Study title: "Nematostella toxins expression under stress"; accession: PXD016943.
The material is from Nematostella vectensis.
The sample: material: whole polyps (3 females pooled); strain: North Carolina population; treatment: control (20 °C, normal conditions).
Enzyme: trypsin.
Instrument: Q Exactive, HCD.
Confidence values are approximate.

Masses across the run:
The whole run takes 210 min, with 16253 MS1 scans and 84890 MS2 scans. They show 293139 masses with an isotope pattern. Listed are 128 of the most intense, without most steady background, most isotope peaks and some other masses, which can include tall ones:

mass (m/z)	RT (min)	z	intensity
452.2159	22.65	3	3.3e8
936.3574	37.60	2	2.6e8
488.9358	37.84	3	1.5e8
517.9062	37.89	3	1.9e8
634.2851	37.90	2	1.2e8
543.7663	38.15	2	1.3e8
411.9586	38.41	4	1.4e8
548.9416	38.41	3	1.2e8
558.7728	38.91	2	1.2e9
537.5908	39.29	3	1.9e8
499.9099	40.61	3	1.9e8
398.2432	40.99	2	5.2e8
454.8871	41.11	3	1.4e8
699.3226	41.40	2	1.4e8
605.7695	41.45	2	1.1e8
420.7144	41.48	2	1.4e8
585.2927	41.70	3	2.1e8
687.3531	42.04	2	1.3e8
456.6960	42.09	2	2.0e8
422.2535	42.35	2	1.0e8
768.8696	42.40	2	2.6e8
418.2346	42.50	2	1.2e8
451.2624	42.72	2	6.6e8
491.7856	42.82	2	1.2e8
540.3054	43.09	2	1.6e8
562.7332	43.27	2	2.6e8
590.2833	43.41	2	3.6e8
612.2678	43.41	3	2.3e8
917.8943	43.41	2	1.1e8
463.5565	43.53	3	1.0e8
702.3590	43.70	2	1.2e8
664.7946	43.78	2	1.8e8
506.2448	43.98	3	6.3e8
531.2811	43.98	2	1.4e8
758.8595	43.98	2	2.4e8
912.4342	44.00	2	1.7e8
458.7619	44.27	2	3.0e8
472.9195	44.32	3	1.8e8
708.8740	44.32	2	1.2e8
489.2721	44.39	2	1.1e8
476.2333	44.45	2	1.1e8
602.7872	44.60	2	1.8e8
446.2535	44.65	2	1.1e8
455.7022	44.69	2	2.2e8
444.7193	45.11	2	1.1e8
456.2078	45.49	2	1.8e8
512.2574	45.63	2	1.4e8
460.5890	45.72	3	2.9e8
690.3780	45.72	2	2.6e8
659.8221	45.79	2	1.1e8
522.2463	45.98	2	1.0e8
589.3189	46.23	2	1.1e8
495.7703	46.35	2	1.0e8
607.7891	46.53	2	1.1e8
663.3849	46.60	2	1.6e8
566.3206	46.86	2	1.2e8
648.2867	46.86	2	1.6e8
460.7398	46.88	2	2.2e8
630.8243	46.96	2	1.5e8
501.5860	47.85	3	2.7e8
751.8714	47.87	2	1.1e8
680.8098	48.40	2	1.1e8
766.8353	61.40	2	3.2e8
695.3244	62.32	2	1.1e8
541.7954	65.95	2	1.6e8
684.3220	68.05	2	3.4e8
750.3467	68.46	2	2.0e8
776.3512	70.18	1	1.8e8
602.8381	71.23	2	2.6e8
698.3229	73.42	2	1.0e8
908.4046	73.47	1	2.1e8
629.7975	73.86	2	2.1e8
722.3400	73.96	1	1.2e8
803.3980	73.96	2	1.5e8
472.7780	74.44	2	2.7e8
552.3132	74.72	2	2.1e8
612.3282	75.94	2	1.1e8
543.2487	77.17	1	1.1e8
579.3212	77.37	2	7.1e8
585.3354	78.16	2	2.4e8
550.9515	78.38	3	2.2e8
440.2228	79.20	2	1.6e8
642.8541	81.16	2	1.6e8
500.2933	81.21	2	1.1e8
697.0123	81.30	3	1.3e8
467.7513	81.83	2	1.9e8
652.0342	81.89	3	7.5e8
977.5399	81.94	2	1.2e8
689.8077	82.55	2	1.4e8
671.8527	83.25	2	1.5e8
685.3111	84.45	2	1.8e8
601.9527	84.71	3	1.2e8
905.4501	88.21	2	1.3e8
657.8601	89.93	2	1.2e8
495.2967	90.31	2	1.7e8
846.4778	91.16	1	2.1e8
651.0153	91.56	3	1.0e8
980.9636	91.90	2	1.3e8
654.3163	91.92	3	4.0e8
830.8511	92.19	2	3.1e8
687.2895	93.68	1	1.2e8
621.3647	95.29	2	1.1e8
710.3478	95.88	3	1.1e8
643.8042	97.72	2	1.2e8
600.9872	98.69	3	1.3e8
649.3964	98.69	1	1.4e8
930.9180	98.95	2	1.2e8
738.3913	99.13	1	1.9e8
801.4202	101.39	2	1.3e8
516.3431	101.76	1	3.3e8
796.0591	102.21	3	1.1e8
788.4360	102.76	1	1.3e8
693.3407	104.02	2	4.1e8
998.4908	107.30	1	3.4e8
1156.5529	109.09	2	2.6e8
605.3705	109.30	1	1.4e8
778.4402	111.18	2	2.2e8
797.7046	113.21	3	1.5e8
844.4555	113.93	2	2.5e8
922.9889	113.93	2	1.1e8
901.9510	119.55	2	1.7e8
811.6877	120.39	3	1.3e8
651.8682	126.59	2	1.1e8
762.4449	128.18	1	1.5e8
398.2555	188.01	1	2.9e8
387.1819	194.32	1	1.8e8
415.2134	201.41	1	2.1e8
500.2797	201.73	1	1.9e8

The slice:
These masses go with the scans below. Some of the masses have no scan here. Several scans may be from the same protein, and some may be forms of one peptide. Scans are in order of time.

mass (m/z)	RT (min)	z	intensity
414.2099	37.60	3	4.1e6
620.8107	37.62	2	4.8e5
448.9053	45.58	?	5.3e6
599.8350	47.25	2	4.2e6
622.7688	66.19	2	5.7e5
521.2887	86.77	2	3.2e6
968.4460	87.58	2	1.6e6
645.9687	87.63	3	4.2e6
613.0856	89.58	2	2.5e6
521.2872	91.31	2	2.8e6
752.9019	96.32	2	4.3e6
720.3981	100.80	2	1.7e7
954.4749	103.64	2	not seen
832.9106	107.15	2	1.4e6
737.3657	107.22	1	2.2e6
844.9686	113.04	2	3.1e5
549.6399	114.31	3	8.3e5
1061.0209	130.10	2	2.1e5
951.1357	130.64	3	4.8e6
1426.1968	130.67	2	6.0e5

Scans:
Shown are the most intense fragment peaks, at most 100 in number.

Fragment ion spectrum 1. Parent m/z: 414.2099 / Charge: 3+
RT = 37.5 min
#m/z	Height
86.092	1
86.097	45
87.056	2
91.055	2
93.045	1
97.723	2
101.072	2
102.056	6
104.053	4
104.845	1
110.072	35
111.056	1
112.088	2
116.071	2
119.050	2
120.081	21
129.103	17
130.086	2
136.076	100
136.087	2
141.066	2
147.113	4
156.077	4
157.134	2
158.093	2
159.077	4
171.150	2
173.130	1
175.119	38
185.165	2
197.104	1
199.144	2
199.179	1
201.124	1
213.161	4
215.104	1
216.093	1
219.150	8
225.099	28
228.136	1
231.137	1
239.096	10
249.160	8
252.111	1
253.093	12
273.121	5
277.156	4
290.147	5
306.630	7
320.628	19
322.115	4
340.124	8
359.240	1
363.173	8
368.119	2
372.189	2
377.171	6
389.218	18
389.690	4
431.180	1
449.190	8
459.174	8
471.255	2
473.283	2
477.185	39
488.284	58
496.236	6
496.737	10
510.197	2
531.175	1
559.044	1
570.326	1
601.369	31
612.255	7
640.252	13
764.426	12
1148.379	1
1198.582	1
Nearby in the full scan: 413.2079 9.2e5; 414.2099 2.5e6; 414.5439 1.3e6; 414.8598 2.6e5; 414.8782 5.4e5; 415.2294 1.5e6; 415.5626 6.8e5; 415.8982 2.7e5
Assignments:
* 136.076 = Imm-Y
* 488.284 = y4
* 86.097 = Imm-L/I
* 477.185 = b4
* 175.119 = y1
* 110.072 = Imm-H
* 601.369 = y5
* 225.099 = a2
* 320.628 = b5 2+
* 389.218 = y3
* 640.252 = b5
* 253.093 = b2
* 764.426 = y6
* 239.096 = b4 2+
* 449.190 = a4
* 459.174 = b4-H2O
* 340.124 = b3
* 249.160 = internal YI-CO
* 612.255 = a5
* 377.171 = b6 2+
* 273.121 = y2-NH3
* 290.147 = y2
* 277.156 = internal YI
* 322.115 = b3-H2O
* 213.161 = internal IV
* 112.088 = Imm-R-NH3
* 185.165 = internal IV-CO
* 158.093 = y1-NH3
* 372.189 = y3-NH3
* 471.255 = y4-NH3
* 171.150 = internal VV-CO
* 199.144 = internal VV
* 215.104 = internal VD
Possible identities:
* HDSHYIVVDR - 99%
From: Acid phosphatase (NEMVEDRAFT_v1g239170, A7RLP2)

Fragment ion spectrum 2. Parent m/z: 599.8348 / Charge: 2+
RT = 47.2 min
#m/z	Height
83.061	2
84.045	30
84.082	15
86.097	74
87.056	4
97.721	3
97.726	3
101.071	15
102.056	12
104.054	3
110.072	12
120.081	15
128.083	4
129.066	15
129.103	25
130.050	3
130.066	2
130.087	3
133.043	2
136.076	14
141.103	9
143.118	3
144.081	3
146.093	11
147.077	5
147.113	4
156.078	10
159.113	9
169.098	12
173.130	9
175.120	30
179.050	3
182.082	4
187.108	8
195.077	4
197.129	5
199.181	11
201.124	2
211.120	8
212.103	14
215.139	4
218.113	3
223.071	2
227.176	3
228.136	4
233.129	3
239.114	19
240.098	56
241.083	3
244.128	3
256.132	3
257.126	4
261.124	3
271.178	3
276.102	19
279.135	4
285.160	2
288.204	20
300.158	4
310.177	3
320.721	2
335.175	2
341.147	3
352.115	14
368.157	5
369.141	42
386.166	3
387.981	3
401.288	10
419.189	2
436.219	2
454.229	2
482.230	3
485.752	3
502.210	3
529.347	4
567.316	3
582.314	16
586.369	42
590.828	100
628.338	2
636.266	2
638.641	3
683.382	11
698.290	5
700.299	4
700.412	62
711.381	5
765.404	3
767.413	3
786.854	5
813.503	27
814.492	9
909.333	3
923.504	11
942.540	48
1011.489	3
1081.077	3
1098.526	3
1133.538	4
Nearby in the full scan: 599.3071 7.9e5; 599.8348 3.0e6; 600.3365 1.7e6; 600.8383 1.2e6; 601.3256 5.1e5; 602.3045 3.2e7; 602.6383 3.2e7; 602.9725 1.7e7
Assignments:
* 590.828 = prec-H2O 2+
* 86.097 = Imm-L/I
* 700.412 = y6
* 240.098 = b2-NH3
* 942.540 = y8
* 369.141 = b3-NH3
* 586.369 = y5
* 175.120 = y1
* 84.045 = Imm-E-H2O
* 813.503 = y7
* 288.204 = y2
* 239.114 = b2-H2O
* 101.071 = a1
* 102.056 = Imm-E
* 199.181 = internal IL-CO
* 683.382 = y6-NH3
* 401.288 = y3
* 368.157 = b3-H2O
* 529.347 = y4
* 257.126 = b2
* 228.136 = internal LN
* 87.056 = Imm-N
* 482.230 = b4-NH3
* 271.178 = y2-NH3
* 386.166 = b3
* 227.176 = internal IL
Possible identities:
* QQELNGQILR - 99%
From: Acid phosphatase (NEMVEDRAFT_v1g239170, A7RLP2)

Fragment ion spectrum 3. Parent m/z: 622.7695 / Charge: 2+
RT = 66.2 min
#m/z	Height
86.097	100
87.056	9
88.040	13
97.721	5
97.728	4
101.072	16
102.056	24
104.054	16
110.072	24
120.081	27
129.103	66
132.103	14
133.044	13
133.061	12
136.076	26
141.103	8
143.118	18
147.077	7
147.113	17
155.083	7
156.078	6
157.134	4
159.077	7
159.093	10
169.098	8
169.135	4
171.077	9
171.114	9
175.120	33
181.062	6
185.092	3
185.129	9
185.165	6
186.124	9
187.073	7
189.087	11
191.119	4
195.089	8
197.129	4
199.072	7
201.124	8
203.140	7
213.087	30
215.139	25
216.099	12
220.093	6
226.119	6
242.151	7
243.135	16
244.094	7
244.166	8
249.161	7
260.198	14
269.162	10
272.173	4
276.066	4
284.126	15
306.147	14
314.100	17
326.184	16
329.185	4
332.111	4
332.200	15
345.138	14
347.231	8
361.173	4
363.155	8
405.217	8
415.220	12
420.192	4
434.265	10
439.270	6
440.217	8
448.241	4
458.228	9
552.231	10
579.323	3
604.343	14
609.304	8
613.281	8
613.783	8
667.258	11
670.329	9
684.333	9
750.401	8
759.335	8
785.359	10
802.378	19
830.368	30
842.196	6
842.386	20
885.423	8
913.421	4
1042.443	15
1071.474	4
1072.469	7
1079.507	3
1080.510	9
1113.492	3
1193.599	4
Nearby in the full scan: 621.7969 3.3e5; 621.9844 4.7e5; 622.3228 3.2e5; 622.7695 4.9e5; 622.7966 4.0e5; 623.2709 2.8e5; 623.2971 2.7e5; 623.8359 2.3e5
Assignments:
* 86.097 = Imm-L/I
* 110.072 = Imm-H
* 102.056 = a1
* 842.386 = y8
* 314.100 = b3-H2O
* 326.184 = y3
* 132.103 = y1
* 133.044 = Imm-C(cam)
* 88.040 = Imm-D
* 189.087 = a2
* 269.162 = y2
* 785.359 = y7
* 242.151 = internal AIG
* 244.094 = internal DAG
* 199.072 = b2-H2O
* 439.270 = y4
* 332.111 = b3
* 913.421 = y9
Possible identities:
* ESDAGDC(cam)AIGHL - 98%
From: Acid phosphatase (NEMVEDRAFT_v1g239170, A7RLP2)

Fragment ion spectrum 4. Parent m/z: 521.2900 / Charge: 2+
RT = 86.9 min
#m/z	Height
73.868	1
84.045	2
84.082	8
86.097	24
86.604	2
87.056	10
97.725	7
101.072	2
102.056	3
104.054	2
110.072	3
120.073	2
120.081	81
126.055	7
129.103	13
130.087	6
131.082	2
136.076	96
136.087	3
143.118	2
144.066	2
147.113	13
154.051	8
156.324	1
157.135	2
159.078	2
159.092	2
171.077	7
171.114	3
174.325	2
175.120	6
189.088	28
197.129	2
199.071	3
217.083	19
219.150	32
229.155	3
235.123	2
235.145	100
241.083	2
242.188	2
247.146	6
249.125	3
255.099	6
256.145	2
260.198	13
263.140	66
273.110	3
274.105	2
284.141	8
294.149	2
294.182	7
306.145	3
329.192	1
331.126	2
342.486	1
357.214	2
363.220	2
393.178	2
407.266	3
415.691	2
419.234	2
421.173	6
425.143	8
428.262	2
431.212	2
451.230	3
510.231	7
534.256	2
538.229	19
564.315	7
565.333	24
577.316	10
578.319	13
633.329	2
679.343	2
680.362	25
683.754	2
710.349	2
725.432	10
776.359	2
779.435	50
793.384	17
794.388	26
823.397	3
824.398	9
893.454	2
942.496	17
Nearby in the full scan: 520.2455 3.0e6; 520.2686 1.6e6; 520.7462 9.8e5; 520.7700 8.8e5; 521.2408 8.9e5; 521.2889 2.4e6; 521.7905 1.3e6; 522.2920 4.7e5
Assignments:
* 235.145 = a2
* 136.076 = Imm-Y
* 120.081 = Imm-F
* 263.140 = b2
* 779.435 = y7
* 189.088 = internal DT-CO
* 680.362 = y6
* 565.333 = y5
* 86.097 = Imm-L/I
* 217.083 = internal DT
* 942.496 = y8
* 129.103 = y1-H2O
* 147.113 = y1
* 260.198 = y2
* 84.082 = Imm-K-NH3
* 421.173 = internal DTGF
* 130.087 = y1-NH3
* 306.145 = internal TGF
* 407.266 = y3
* 199.071 = internal DT-H2O
* 274.105 = internal DTG
* 131.082 = internal TG-CO
* 159.078 = internal TG
* 242.188 = y2-H2O
Possible identities:
* VYVDTGFLK - 99%
From: Acid phosphatase (NEMVEDRAFT_v1g239170, A7RLP2)

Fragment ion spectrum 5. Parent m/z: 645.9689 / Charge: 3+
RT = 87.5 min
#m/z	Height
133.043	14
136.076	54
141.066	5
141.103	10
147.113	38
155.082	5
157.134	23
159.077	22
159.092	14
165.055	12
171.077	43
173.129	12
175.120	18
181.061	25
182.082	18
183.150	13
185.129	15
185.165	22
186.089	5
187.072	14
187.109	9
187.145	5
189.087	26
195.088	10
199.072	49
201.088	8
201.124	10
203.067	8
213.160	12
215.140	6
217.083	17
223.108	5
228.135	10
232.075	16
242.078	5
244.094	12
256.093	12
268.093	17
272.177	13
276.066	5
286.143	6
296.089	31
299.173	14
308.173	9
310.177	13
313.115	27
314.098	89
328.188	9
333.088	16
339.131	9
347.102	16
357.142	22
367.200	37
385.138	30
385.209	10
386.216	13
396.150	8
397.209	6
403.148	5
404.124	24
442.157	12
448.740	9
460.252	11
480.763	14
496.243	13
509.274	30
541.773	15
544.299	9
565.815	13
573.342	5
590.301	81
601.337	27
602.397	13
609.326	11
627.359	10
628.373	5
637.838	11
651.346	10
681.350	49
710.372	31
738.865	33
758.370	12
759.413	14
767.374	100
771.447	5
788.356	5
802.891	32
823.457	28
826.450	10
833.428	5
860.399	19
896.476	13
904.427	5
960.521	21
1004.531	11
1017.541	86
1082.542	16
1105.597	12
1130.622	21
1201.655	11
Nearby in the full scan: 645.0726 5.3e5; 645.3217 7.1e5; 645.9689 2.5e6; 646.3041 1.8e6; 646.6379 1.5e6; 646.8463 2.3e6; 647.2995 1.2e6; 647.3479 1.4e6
Relative to scan 3, the neutral mass is about 691.36 Da heavier. Moved by the same mass: that scan's y1 to 823.457 (y7 here), y2 to 960.521 (y8 here), y3 to 1017.541 (y9 here), y4 to 1130.622 (y10 here).
Assignments:
* 767.374 = y14 2+
* 314.098 = b3-H2O
* 1017.541 = y9
* 136.076 = Imm-Y
* 199.072 = b2-H2O
* 681.350 = y12 2+
* 147.113 = y1
* 367.200 = y3
* 738.865 = y13 2+
* 802.891 = y15 2+
* 710.372 = y6
* 509.274 = y9 2+
* 385.138 = b4-H2O
* 823.457 = y7
* 601.337 = y11 2+
* 189.087 = a2
* 404.124 = internal AGDC(cam)
* 157.134 = internal AI-CO
* 159.077 = internal DA-CO
* 960.521 = y8
* 1130.622 = y10
* 860.399 = y16 2+
* 217.083 = b2
* 347.102 = internal DC(cam)A
* 232.075 = internal C(cam)A
* 333.088 = internal GDC(cam)
* 185.129 = internal AI
* 480.763 = y8 2+
* 133.043 = Imm-C(cam)
* 187.072 = internal DA
* 496.243 = y4
* 310.177 = y2
* 565.815 = y10 2+
* 758.370 = y14-H2O 2+
* 244.094 = internal DAG
* 442.157 = b5-H2O
* 609.326 = y5
* 1201.655 = y11
* 195.088 = internal GH
* 308.173 = internal IGH
* 203.067 = internal SD
* 215.140 = internal LT
* 276.066 = internal DC(cam)
* 187.145 = internal LT-CO
* 403.148 = b4
Possible identities:
* ESDAGDC(cam)AIGHLTLEGYK - 99%
From: Acid phosphatase (NEMVEDRAFT_v1g239170, A7RLP2)
Probably co-isolated: LPGEHWLGLDR/2 at m/z 646.85, with y1 175.120, b4 397.209, y4 460.252, y6 759.413, b7 833.428, y7 896.476, y9 1082.542

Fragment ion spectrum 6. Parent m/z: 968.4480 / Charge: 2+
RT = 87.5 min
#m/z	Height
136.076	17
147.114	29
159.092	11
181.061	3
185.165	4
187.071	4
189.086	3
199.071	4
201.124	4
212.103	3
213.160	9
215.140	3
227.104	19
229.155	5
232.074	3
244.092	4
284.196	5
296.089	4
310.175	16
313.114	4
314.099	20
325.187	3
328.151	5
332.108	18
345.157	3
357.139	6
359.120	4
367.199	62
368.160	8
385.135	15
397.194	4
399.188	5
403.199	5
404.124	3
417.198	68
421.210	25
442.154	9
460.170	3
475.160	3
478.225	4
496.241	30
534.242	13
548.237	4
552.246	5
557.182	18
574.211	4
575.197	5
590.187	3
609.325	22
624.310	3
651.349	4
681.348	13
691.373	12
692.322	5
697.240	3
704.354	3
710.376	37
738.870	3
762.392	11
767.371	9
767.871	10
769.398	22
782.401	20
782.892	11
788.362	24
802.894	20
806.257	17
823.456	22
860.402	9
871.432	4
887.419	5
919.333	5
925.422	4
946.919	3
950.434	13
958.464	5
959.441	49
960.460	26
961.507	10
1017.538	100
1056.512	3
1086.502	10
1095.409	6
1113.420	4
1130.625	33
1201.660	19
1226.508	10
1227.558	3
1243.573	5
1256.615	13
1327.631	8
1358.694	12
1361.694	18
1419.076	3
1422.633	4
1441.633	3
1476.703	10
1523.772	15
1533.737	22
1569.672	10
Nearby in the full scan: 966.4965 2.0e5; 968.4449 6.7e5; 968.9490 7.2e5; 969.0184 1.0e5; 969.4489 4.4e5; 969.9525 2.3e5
The same neutral mass as scan 5, at another charge and at about the same time. Recurring here: that scan's y9, y10, y11, y12 2+, y13 2+, y14 2+, y15 2+ and y16 2+.
Assignments:
* 1017.538 = y9
* 367.199 = y3
* 959.441 = prec-H2O 2+
* 710.376 = y6
* 1130.625 = y10
* 496.241 = y4
* 147.114 = y1
* 609.325 = y5
* 823.456 = y7
* 1533.737 = y14
* 802.894 = y15 2+
* 314.099 = b3-H2O
* 1201.660 = y11
* 332.108 = b3
* 557.182 = b6-H2O
* 1361.694 = y12
* 806.257 = b8
* 136.076 = Imm-Y
* 310.175 = y2
* 385.135 = b4-H2O
* 681.348 = y12 2+
* 767.871 = y14 2+ isotope
* 1569.672 = b15
* 1476.703 = y13
* 1226.508 = b12
* 860.402 = y16 2+
* 767.371 = y14 2+
* 442.154 = b5-H2O
* 1095.409 = b11-H2O
* 575.197 = b6
* 919.333 = b9
* 244.092 = internal DAG
* 478.225 = y4-H2O
* 1422.633 = b14-H2O
* 199.071 = b2-H2O
* 1113.420 = b11
* 187.071 = internal DA
* 359.120 = internal DAGD
* 460.170 = b5
* 404.124 = internal AGDC(cam)
* 189.086 = a2
* 215.140 = internal LT
* 232.074 = internal C(cam)A
* 345.157 = internal C(cam)AI
* 738.870 = y13 2+
Possible identities:
* ESDAGDC(cam)AIGHLTLEGYK - 99%
From: Acid phosphatase (NEMVEDRAFT_v1g239170, A7RLP2)

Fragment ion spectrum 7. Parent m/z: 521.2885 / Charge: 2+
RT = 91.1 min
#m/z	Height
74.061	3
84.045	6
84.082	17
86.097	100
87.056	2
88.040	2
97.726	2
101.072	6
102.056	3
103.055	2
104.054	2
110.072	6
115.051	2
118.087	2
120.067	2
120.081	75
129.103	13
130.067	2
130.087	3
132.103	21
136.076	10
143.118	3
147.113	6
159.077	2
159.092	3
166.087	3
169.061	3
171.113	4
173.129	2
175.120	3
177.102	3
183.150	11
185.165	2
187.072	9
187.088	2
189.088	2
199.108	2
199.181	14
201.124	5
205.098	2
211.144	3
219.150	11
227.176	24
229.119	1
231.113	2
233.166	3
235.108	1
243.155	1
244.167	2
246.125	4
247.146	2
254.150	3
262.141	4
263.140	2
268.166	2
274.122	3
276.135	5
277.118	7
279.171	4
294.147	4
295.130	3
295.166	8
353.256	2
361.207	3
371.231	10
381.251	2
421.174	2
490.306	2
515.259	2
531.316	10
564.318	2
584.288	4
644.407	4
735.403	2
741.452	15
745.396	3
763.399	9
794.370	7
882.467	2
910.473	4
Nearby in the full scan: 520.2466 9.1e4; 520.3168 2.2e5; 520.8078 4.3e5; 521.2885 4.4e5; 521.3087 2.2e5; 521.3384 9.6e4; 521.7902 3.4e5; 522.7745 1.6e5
Assignments: none made
Possible identities: unidentified

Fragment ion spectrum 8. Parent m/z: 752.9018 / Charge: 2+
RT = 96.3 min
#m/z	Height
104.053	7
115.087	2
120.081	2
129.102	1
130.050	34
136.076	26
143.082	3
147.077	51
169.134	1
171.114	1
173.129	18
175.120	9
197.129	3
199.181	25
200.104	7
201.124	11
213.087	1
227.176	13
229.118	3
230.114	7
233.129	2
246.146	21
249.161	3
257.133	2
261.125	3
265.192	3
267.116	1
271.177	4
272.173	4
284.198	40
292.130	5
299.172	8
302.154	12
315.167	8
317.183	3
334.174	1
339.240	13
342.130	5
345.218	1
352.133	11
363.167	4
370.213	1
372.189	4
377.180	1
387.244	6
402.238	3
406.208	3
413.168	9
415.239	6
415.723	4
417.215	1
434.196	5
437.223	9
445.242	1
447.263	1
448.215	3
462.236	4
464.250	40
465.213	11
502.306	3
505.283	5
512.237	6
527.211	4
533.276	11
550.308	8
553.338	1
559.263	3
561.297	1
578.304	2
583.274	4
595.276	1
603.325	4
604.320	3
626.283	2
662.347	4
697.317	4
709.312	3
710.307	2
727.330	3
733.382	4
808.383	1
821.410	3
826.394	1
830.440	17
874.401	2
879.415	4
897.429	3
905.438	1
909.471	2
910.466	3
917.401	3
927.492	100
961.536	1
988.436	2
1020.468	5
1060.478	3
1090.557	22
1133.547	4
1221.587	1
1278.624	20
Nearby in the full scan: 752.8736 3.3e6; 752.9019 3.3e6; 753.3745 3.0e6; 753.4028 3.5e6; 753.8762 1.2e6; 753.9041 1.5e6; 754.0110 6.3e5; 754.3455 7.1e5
Assignments:
* 927.492 = y9
* 284.198 = b3
* 464.250 = y9 2+
* 136.076 = Imm-Y
* 199.181 = a2
* 1090.557 = y10
* 1278.624 = y12
* 830.440 = y8
* 227.176 = b2
* 302.154 = internal LGM
* 352.133 = internal GMY
* 175.120 = y1
* 550.308 = a5
* 104.053 = Imm-M
* 387.244 = a4
* 415.239 = b4
* 415.723 = y8 2+
* 662.347 = y6
* 733.382 = y7
* 910.466 = y9-NH3
* 261.125 = internal YP
* 448.215 = y4
* 233.129 = internal YP-CO
* 578.304 = b5
* 377.180 = y3
* 1221.587 = y11
* 171.114 = internal LG
* 561.297 = y5
Possible identities:
* ILGMYPPATIASDR - 99%
From: Acid phosphatase (NEMVEDRAFT_v1g239170, A7RLP2)

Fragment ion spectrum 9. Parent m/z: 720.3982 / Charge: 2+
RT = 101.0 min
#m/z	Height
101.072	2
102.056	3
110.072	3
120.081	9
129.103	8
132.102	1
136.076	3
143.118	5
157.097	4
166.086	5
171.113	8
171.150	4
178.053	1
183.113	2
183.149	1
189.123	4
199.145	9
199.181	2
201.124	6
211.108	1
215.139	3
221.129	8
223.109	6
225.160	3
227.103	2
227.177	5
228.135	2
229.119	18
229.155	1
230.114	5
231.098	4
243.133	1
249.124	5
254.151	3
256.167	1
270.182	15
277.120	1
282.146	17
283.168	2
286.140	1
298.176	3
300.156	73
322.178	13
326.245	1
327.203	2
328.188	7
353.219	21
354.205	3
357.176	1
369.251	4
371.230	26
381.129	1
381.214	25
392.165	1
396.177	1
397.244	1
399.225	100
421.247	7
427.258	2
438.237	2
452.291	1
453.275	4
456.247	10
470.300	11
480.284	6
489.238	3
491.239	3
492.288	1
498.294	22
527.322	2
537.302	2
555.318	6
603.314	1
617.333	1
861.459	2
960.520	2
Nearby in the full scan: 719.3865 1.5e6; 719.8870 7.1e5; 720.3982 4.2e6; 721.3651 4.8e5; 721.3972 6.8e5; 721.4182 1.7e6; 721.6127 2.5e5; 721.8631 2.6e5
Assignments: none made
Possible identities: unidentified

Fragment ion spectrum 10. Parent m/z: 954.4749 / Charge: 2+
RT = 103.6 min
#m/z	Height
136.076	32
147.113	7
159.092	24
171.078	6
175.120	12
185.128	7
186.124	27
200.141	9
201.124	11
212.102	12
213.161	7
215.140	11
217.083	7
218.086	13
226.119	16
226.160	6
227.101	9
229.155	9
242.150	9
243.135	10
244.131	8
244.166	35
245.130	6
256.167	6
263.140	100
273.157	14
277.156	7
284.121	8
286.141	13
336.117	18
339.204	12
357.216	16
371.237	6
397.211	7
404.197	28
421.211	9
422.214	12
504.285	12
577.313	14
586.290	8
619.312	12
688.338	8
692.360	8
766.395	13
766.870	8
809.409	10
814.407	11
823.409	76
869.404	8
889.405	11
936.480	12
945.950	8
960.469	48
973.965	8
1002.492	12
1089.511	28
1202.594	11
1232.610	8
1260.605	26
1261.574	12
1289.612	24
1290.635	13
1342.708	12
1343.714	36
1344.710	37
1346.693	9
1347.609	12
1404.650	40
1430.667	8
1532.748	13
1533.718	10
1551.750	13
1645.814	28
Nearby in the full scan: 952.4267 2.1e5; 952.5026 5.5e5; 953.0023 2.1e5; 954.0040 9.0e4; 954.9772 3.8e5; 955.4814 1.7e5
Assignments:
* 960.469 = y8
* 1404.650 = y12
* 244.166 = y2
* 404.197 = y3
* 1089.511 = y9
* 1260.605 = b11
* 1289.612 = y11
* 357.216 = b3
* 226.119 = b2-H2O
* 619.312 = b5
* 504.285 = b4
* 339.204 = b3-H2O
* 1202.594 = y10
* 1533.718 = y13-H2O
* 227.101 = b2-NH3
* 945.950 = prec-NH3 2+
* 244.131 = b2
* 688.338 = b6-H2O
* 147.113 = y1
Possible identities:
* DKLFDSIEPNTMLC(cam)PK - 99%
From: Acid phosphatase (NEMVEDRAFT_v1g239170, A7RLP2)

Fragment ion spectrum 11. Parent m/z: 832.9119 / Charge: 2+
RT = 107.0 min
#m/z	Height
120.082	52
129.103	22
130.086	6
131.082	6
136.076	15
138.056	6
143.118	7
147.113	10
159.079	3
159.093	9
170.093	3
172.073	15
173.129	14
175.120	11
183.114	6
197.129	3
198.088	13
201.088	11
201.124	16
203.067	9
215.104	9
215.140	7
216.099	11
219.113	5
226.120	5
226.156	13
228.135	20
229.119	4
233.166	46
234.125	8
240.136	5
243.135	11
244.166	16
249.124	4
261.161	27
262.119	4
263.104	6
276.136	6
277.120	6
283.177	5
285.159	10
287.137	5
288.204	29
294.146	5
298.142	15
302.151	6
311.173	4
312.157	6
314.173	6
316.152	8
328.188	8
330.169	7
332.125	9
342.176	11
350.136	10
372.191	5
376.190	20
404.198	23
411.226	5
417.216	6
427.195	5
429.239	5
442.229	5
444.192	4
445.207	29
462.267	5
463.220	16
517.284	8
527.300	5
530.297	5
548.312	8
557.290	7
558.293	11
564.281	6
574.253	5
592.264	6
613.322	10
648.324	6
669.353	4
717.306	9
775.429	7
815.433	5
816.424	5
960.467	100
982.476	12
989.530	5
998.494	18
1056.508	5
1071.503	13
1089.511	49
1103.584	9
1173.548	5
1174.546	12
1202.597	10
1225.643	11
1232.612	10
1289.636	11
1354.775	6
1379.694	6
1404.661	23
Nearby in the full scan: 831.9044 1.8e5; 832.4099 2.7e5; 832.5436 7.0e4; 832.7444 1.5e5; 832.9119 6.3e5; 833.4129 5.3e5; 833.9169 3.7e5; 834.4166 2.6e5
Against scan 10, the neutral mass is about 243.13 Da lighter. The peaks in common include that scan's y1, y2, y3, y8, y9, y10, y11 and y12. Shifted by that mass: that scan's b4 to 261.161 (b2 here), b5 to 376.190 (b3 here).
Assignments:
* 960.467 = y8
* 120.082 = Imm-F
* 1089.511 = y9
* 233.166 = a2
* 445.207 = b4-H2O
* 261.161 = b2
* 404.198 = y3
* 1404.661 = y12
* 129.103 = y1-H2O
* 376.190 = b3
* 244.166 = y2
* 201.124 = internal SI
* 463.220 = b4
* 298.142 = internal DSI-H2O
* 173.129 = internal SI-CO
* 226.156 = y2-H2O
* 198.088 = internal NT-H2O
* 1071.503 = y9-H2O
* 216.099 = internal NT
* 558.293 = b5-H2O
* 243.135 = internal IE
* 1289.636 = y11
* 1202.597 = y10
* 350.136 = internal FDS
* 147.113 = y1
* 332.125 = internal FDS-H2O
* 203.067 = internal DS
* 717.306 = internal PNTMLC(cam)
* 517.284 = y4
* 316.152 = internal DSI
* 215.140 = internal IE-CO
* 330.169 = internal SIE
* 130.086 = y1-NH3
* 263.104 = internal FD
* 312.157 = internal SIE-H2O
* 648.324 = y5
* 183.114 = internal SI-H2O
* 444.192 = internal PNTM
Possible identities:
* LFDSIEPNTMLC(cam)PK - 99%
From: Acid phosphatase (NEMVEDRAFT_v1g239170, A7RLP2)

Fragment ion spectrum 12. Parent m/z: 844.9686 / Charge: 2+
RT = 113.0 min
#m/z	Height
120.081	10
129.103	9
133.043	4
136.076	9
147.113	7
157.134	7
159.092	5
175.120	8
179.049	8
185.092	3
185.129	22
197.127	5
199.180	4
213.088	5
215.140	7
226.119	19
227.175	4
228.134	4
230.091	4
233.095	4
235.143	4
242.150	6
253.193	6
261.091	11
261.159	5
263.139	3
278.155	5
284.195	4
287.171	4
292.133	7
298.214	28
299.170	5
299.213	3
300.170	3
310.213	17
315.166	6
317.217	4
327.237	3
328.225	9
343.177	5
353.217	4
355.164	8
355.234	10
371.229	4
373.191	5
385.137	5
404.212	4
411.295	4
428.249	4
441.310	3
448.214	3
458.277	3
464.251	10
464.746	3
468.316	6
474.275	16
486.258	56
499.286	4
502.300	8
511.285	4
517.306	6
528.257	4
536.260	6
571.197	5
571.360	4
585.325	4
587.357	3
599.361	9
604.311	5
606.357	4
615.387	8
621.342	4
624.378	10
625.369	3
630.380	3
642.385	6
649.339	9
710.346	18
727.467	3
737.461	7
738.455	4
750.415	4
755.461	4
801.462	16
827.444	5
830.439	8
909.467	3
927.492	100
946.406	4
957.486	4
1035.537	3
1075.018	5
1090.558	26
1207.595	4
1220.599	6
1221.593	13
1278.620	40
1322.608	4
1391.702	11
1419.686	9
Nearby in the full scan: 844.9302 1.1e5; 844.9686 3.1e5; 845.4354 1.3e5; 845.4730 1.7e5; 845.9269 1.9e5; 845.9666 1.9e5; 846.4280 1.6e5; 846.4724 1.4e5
Against scan 8, the neutral mass is about 184.13 Da heavier. Recurring here: that scan's y1, y4, y8, y9, y9 2+, y10, y11 and y12. Shifted by that mass: that scan's b4 to 599.361 (b6 here).
Assignments:
* 927.492 = y9
* 1278.620 = y12
* 298.214 = b3
* 1090.558 = y10
* 185.129 = b2
* 1221.593 = y11
* 1391.702 = y13
* 464.251 = y9 2+
* 599.361 = b6
* 136.076 = Imm-Y
* 175.120 = y1
* 830.439 = y8
* 157.134 = a2
* 468.316 = b5
* 411.295 = b4
* 448.214 = y4
Possible identities:
* ALILGMYPPATIASDR - 90%
From: Acid phosphatase (NEMVEDRAFT_v1g239170, A7RLP2)

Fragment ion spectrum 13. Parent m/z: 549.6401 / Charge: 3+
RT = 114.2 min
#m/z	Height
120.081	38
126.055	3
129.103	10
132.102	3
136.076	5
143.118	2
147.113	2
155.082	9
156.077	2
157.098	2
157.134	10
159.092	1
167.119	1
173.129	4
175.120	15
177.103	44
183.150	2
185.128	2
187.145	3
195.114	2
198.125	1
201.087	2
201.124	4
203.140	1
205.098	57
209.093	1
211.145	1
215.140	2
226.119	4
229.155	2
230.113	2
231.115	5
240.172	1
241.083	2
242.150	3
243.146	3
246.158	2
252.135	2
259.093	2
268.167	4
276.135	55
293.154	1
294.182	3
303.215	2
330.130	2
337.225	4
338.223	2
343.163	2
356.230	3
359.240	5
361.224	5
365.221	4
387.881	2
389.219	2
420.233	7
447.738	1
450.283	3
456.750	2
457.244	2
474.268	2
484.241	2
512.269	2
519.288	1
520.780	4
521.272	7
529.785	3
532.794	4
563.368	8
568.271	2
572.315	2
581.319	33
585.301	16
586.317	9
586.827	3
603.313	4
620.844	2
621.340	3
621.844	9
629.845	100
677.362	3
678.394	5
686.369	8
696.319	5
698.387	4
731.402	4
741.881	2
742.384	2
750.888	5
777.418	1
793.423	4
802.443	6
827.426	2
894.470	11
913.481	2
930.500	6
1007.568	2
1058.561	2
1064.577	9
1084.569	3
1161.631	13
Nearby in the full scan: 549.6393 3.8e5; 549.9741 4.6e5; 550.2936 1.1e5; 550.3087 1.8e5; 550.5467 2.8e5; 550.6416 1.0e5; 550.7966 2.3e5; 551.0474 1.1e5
Assignments:
* 629.845 = y11 2+
* 205.098 = b2
* 276.135 = b3
* 177.103 = a2
* 120.081 = Imm-F
* 581.319 = y10 2+
* 175.120 = y1
* 1161.631 = y10
* 894.470 = y7
* 157.134 = internal AI-CO
* 155.082 = internal PG
* 1064.577 = y9
* 563.368 = y4
* 678.394 = y5
* 361.224 = a4
* 793.423 = y6
* 365.221 = internal IPPG
* 268.167 = internal PGI
* 532.794 = y9 2+
* 450.283 = y3
* 187.145 = internal IT-CO
* 183.150 = internal IP-CO
* 185.128 = internal AI
* 620.844 = y11-H2O 2+
* 215.140 = internal IT
* 195.114 = internal PP
* 252.135 = internal PPG
* 484.241 = internal PGITD
* 572.315 = y10-H2O 2+
* 389.219 = b4
* 303.215 = y2
* 211.145 = internal IP
* 167.119 = internal PP-CO
* 447.738 = y7 2+
Possible identities:
* GFAIPPGITDDLFKR - 99%
From: Acid phosphatase (NEMVEDRAFT_v1g239170, A7RLP2)

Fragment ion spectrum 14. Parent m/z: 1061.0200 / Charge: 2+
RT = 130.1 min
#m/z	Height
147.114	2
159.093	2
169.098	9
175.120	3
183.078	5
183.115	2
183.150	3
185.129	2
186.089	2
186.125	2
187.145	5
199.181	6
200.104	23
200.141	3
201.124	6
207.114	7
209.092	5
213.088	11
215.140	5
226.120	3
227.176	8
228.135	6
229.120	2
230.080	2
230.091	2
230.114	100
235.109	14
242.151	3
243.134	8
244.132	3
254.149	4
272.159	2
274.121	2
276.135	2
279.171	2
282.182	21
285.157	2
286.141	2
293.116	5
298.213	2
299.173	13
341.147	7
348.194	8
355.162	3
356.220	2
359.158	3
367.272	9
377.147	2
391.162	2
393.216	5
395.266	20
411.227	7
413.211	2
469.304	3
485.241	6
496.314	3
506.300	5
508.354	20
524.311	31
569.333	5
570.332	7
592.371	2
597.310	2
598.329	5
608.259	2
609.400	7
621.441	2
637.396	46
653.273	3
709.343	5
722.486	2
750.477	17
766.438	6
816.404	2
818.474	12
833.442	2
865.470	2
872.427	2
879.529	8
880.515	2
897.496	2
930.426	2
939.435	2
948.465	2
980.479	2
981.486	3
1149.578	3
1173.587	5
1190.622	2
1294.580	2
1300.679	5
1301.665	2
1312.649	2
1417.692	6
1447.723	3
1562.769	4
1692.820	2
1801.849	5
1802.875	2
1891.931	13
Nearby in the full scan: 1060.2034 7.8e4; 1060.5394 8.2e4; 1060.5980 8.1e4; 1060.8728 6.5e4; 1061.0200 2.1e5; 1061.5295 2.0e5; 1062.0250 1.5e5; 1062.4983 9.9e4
Assignments:
* 230.114 = y2
* 200.104 = b2
* 1891.931 = b17
* 299.173 = b3
* 213.088 = y2-NH3
* 570.332 = a6
* 341.147 = y3-H2O
* 485.241 = b5
* 1300.679 = b12
* 183.078 = b2-NH3
* 598.329 = b6
* 1562.769 = b14
* 359.158 = y3
* 1447.723 = b13
* 816.404 = b15-H2O 2+
* 286.141 = internal VAD
Possible identities:
* AQVADINTMDKLFDSIEPN - 99%
From: Acid phosphatase (NEMVEDRAFT_v1g239170, A7RLP2)

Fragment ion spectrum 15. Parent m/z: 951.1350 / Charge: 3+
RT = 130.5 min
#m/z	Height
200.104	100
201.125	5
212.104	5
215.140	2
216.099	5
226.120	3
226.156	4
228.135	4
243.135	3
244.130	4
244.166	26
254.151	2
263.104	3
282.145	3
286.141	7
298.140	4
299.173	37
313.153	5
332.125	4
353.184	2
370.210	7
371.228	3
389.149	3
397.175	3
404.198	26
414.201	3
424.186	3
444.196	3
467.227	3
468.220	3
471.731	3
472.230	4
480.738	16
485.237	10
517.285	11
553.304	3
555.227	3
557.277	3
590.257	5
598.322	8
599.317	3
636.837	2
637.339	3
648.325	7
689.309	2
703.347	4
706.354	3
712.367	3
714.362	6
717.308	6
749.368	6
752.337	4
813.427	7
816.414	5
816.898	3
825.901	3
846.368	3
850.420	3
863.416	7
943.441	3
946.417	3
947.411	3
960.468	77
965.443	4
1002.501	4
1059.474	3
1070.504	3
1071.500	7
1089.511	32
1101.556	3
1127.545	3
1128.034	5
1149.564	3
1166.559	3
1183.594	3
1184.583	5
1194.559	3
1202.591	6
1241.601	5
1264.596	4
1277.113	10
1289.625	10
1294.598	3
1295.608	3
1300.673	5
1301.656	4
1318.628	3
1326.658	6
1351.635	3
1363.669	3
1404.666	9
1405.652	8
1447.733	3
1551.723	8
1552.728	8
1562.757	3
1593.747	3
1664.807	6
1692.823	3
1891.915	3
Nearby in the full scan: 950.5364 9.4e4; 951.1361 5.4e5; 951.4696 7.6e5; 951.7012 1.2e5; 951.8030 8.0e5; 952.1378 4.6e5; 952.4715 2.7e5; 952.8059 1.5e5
Against scan 14, this peptide measures about 730.36 Da heavier. Recurring here: scan 14's b2, b3, b5, b6, b12, b13, b14 and b17. Moved by the same mass: scan 14's y2 to 960.468 (y8 here), y3 to 1089.511 (y9 here).
Assignments:
* 200.104 = b2
* 960.468 = y8
* 299.173 = b3
* 1089.511 = y9
* 404.198 = y3
* 244.166 = y2
* 480.738 = y8 2+
* 517.285 = y4
* 1289.625 = y11
* 485.237 = b5
* 1277.113 = y22 2+
* 1404.666 = y12
* 1552.728 = y13 isotope
* 598.322 = b6
* 1551.723 = y13
* 648.325 = y5
* 370.210 = b4
* 1071.500 = y9-H2O
* 863.416 = y7
* 286.141 = internal VAD
* 749.368 = y6
* 1326.658 = y23 2+
* 717.308 = internal PNTMLC(cam)
* 1202.591 = y10
* 1664.807 = y14
* 1300.673 = b12
* 201.125 = internal SI
* 212.104 = internal PN
* 1184.583 = y10-H2O
* 1241.601 = y21 2+
* 216.099 = internal NT
* 313.153 = internal PNT
* 228.135 = internal QV
* 472.230 = y8-NH3 2+
* 226.156 = y2-H2O
* 244.130 = internal DK
* 444.196 = internal PNTM
* 243.135 = internal IE
* 1562.757 = b14
* 263.104 = internal FD
* 467.227 = b5-H2O
* 1891.915 = b17
* 1127.545 = y19 2+
* 557.277 = internal PNTML
* 414.201 = internal QVAD
* 1295.608 = b23-H2O 2+
* 1070.504 = y18 2+
* 1447.733 = b13
* 943.441 = y8-NH3
* 282.145 = b3-NH3
* 1059.474 = b10
* 471.731 = y8-H2O 2+
* 712.367 = b7
* 215.140 = internal IE-CO
* 353.184 = b4-NH3
Possible identities:
* AQVADINTMDKLFDSIEPNTMLC(cam)PK - 99%
From: Acid phosphatase (NEMVEDRAFT_v1g239170, A7RLP2)

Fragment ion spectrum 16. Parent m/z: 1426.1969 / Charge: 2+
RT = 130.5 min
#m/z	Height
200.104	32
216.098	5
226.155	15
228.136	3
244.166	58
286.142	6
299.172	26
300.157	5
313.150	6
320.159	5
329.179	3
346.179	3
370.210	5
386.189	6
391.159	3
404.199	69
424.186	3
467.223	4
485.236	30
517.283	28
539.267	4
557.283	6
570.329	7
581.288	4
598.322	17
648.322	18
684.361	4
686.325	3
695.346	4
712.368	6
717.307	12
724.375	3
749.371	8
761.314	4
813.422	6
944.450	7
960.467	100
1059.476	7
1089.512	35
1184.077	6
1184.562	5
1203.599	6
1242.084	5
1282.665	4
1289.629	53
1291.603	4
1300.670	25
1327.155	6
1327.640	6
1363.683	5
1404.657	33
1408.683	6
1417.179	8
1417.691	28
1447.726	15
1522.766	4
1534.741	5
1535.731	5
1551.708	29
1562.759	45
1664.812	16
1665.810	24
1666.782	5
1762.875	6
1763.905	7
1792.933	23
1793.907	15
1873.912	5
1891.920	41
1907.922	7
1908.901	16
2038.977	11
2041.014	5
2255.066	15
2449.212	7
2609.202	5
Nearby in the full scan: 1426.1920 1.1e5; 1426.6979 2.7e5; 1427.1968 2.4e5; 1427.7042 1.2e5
Same neutral mass as scan 15, in a different charge state and at about the same time. The peaks in common include that scan's y5, y6, y8, y9, y11, y12, y13 and y14.
Assignments:
* 960.467 = y8
* 404.199 = y3
* 244.166 = y2
* 1289.629 = y11
* 1562.759 = b14
* 1891.920 = b17
* 1089.512 = y9
* 1404.657 = y12
* 200.104 = b2
* 485.236 = b5
* 1551.708 = y13
* 517.283 = y4
* 1417.691 = prec-NH3 2+
* 299.172 = b3
* 1300.670 = b12
* 1665.810 = y14 isotope
* 648.322 = y5
* 598.322 = b6
* 1664.812 = y14
* 226.155 = y2-H2O
* 1447.726 = b13
* 717.307 = internal PNTMLC(cam)
* 2038.977 = y17
* 749.371 = y6
* 1417.179 = prec-H2O 2+
* 1059.476 = b10
* 1907.922 = y16
* 944.450 = b9
* 570.329 = a6
* 386.189 = y3-H2O
* 1762.875 = b16
* 1184.077 = y20 2+
* 813.422 = b8
* 712.368 = b7
* 313.150 = internal PNT
* 286.142 = internal VAD
* 370.210 = b4
* 1873.912 = b17-H2O
* 300.157 = internal ADI
* 216.098 = internal NT
* 467.223 = b5-H2O
* 695.346 = b7-NH3
* 581.288 = b6-NH3
* 1282.665 = b12-H2O
* 724.375 = b13 2+
* 346.179 = internal TML
* 228.136 = internal QV
Possible identities:
* AQVADINTMDKLFDSIEPNTMLC(cam)PK - 99%
From: Acid phosphatase (NEMVEDRAFT_v1g239170, A7RLP2)

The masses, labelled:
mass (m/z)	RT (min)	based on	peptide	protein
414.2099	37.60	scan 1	HDSHYIVVDR	Acid phosphatase (A7RLP2)
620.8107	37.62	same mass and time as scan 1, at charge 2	HDSHYIVVDR	Acid phosphatase (A7RLP2)
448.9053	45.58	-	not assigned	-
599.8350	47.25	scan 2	QQELNGQILR	Acid phosphatase (A7RLP2)
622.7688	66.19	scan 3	ESDAGDC(cam)AIGHL	Acid phosphatase (A7RLP2)
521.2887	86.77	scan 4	VYVDTGFLK	Acid phosphatase (A7RLP2)
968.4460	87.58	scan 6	ESDAGDC(cam)AIGHLTLEGYK	Acid phosphatase (A7RLP2)
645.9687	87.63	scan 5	ESDAGDC(cam)AIGHLTLEGYK	Acid phosphatase (A7RLP2)
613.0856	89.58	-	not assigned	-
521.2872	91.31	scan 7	not assigned	-
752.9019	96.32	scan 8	ILGMYPPATIASDR	Acid phosphatase (A7RLP2)
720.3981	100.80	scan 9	not assigned	-
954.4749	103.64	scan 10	DKLFDSIEPNTMLC(cam)PK	Acid phosphatase (A7RLP2)
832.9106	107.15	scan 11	LFDSIEPNTMLC(cam)PK	Acid phosphatase (A7RLP2)
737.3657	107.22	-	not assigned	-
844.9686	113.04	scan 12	ALILGMYPPATIASDR	Acid phosphatase (A7RLP2)
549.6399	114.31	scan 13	GFAIPPGITDDLFKR	Acid phosphatase (A7RLP2)
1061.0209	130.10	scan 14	AQVADINTMDKLFDSIEPN	Acid phosphatase (A7RLP2)
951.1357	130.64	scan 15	AQVADINTMDKLFDSIEPNTMLC(cam)PK	Acid phosphatase (A7RLP2)
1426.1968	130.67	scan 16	AQVADINTMDKLFDSIEPNTMLC(cam)PK	Acid phosphatase (A7RLP2)

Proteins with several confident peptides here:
- Scans 1, 2, 3, 4, 5, 6, 8, 10, 11, 12, 13, 14, 15 and 16: 12 peptides of Acid phosphatase (NEMVEDRAFT_v1g239170, A7RLP2). These scans cover residues 87-96, 107-134, 136-144, 168-208 and 285-299 of its 460 residues.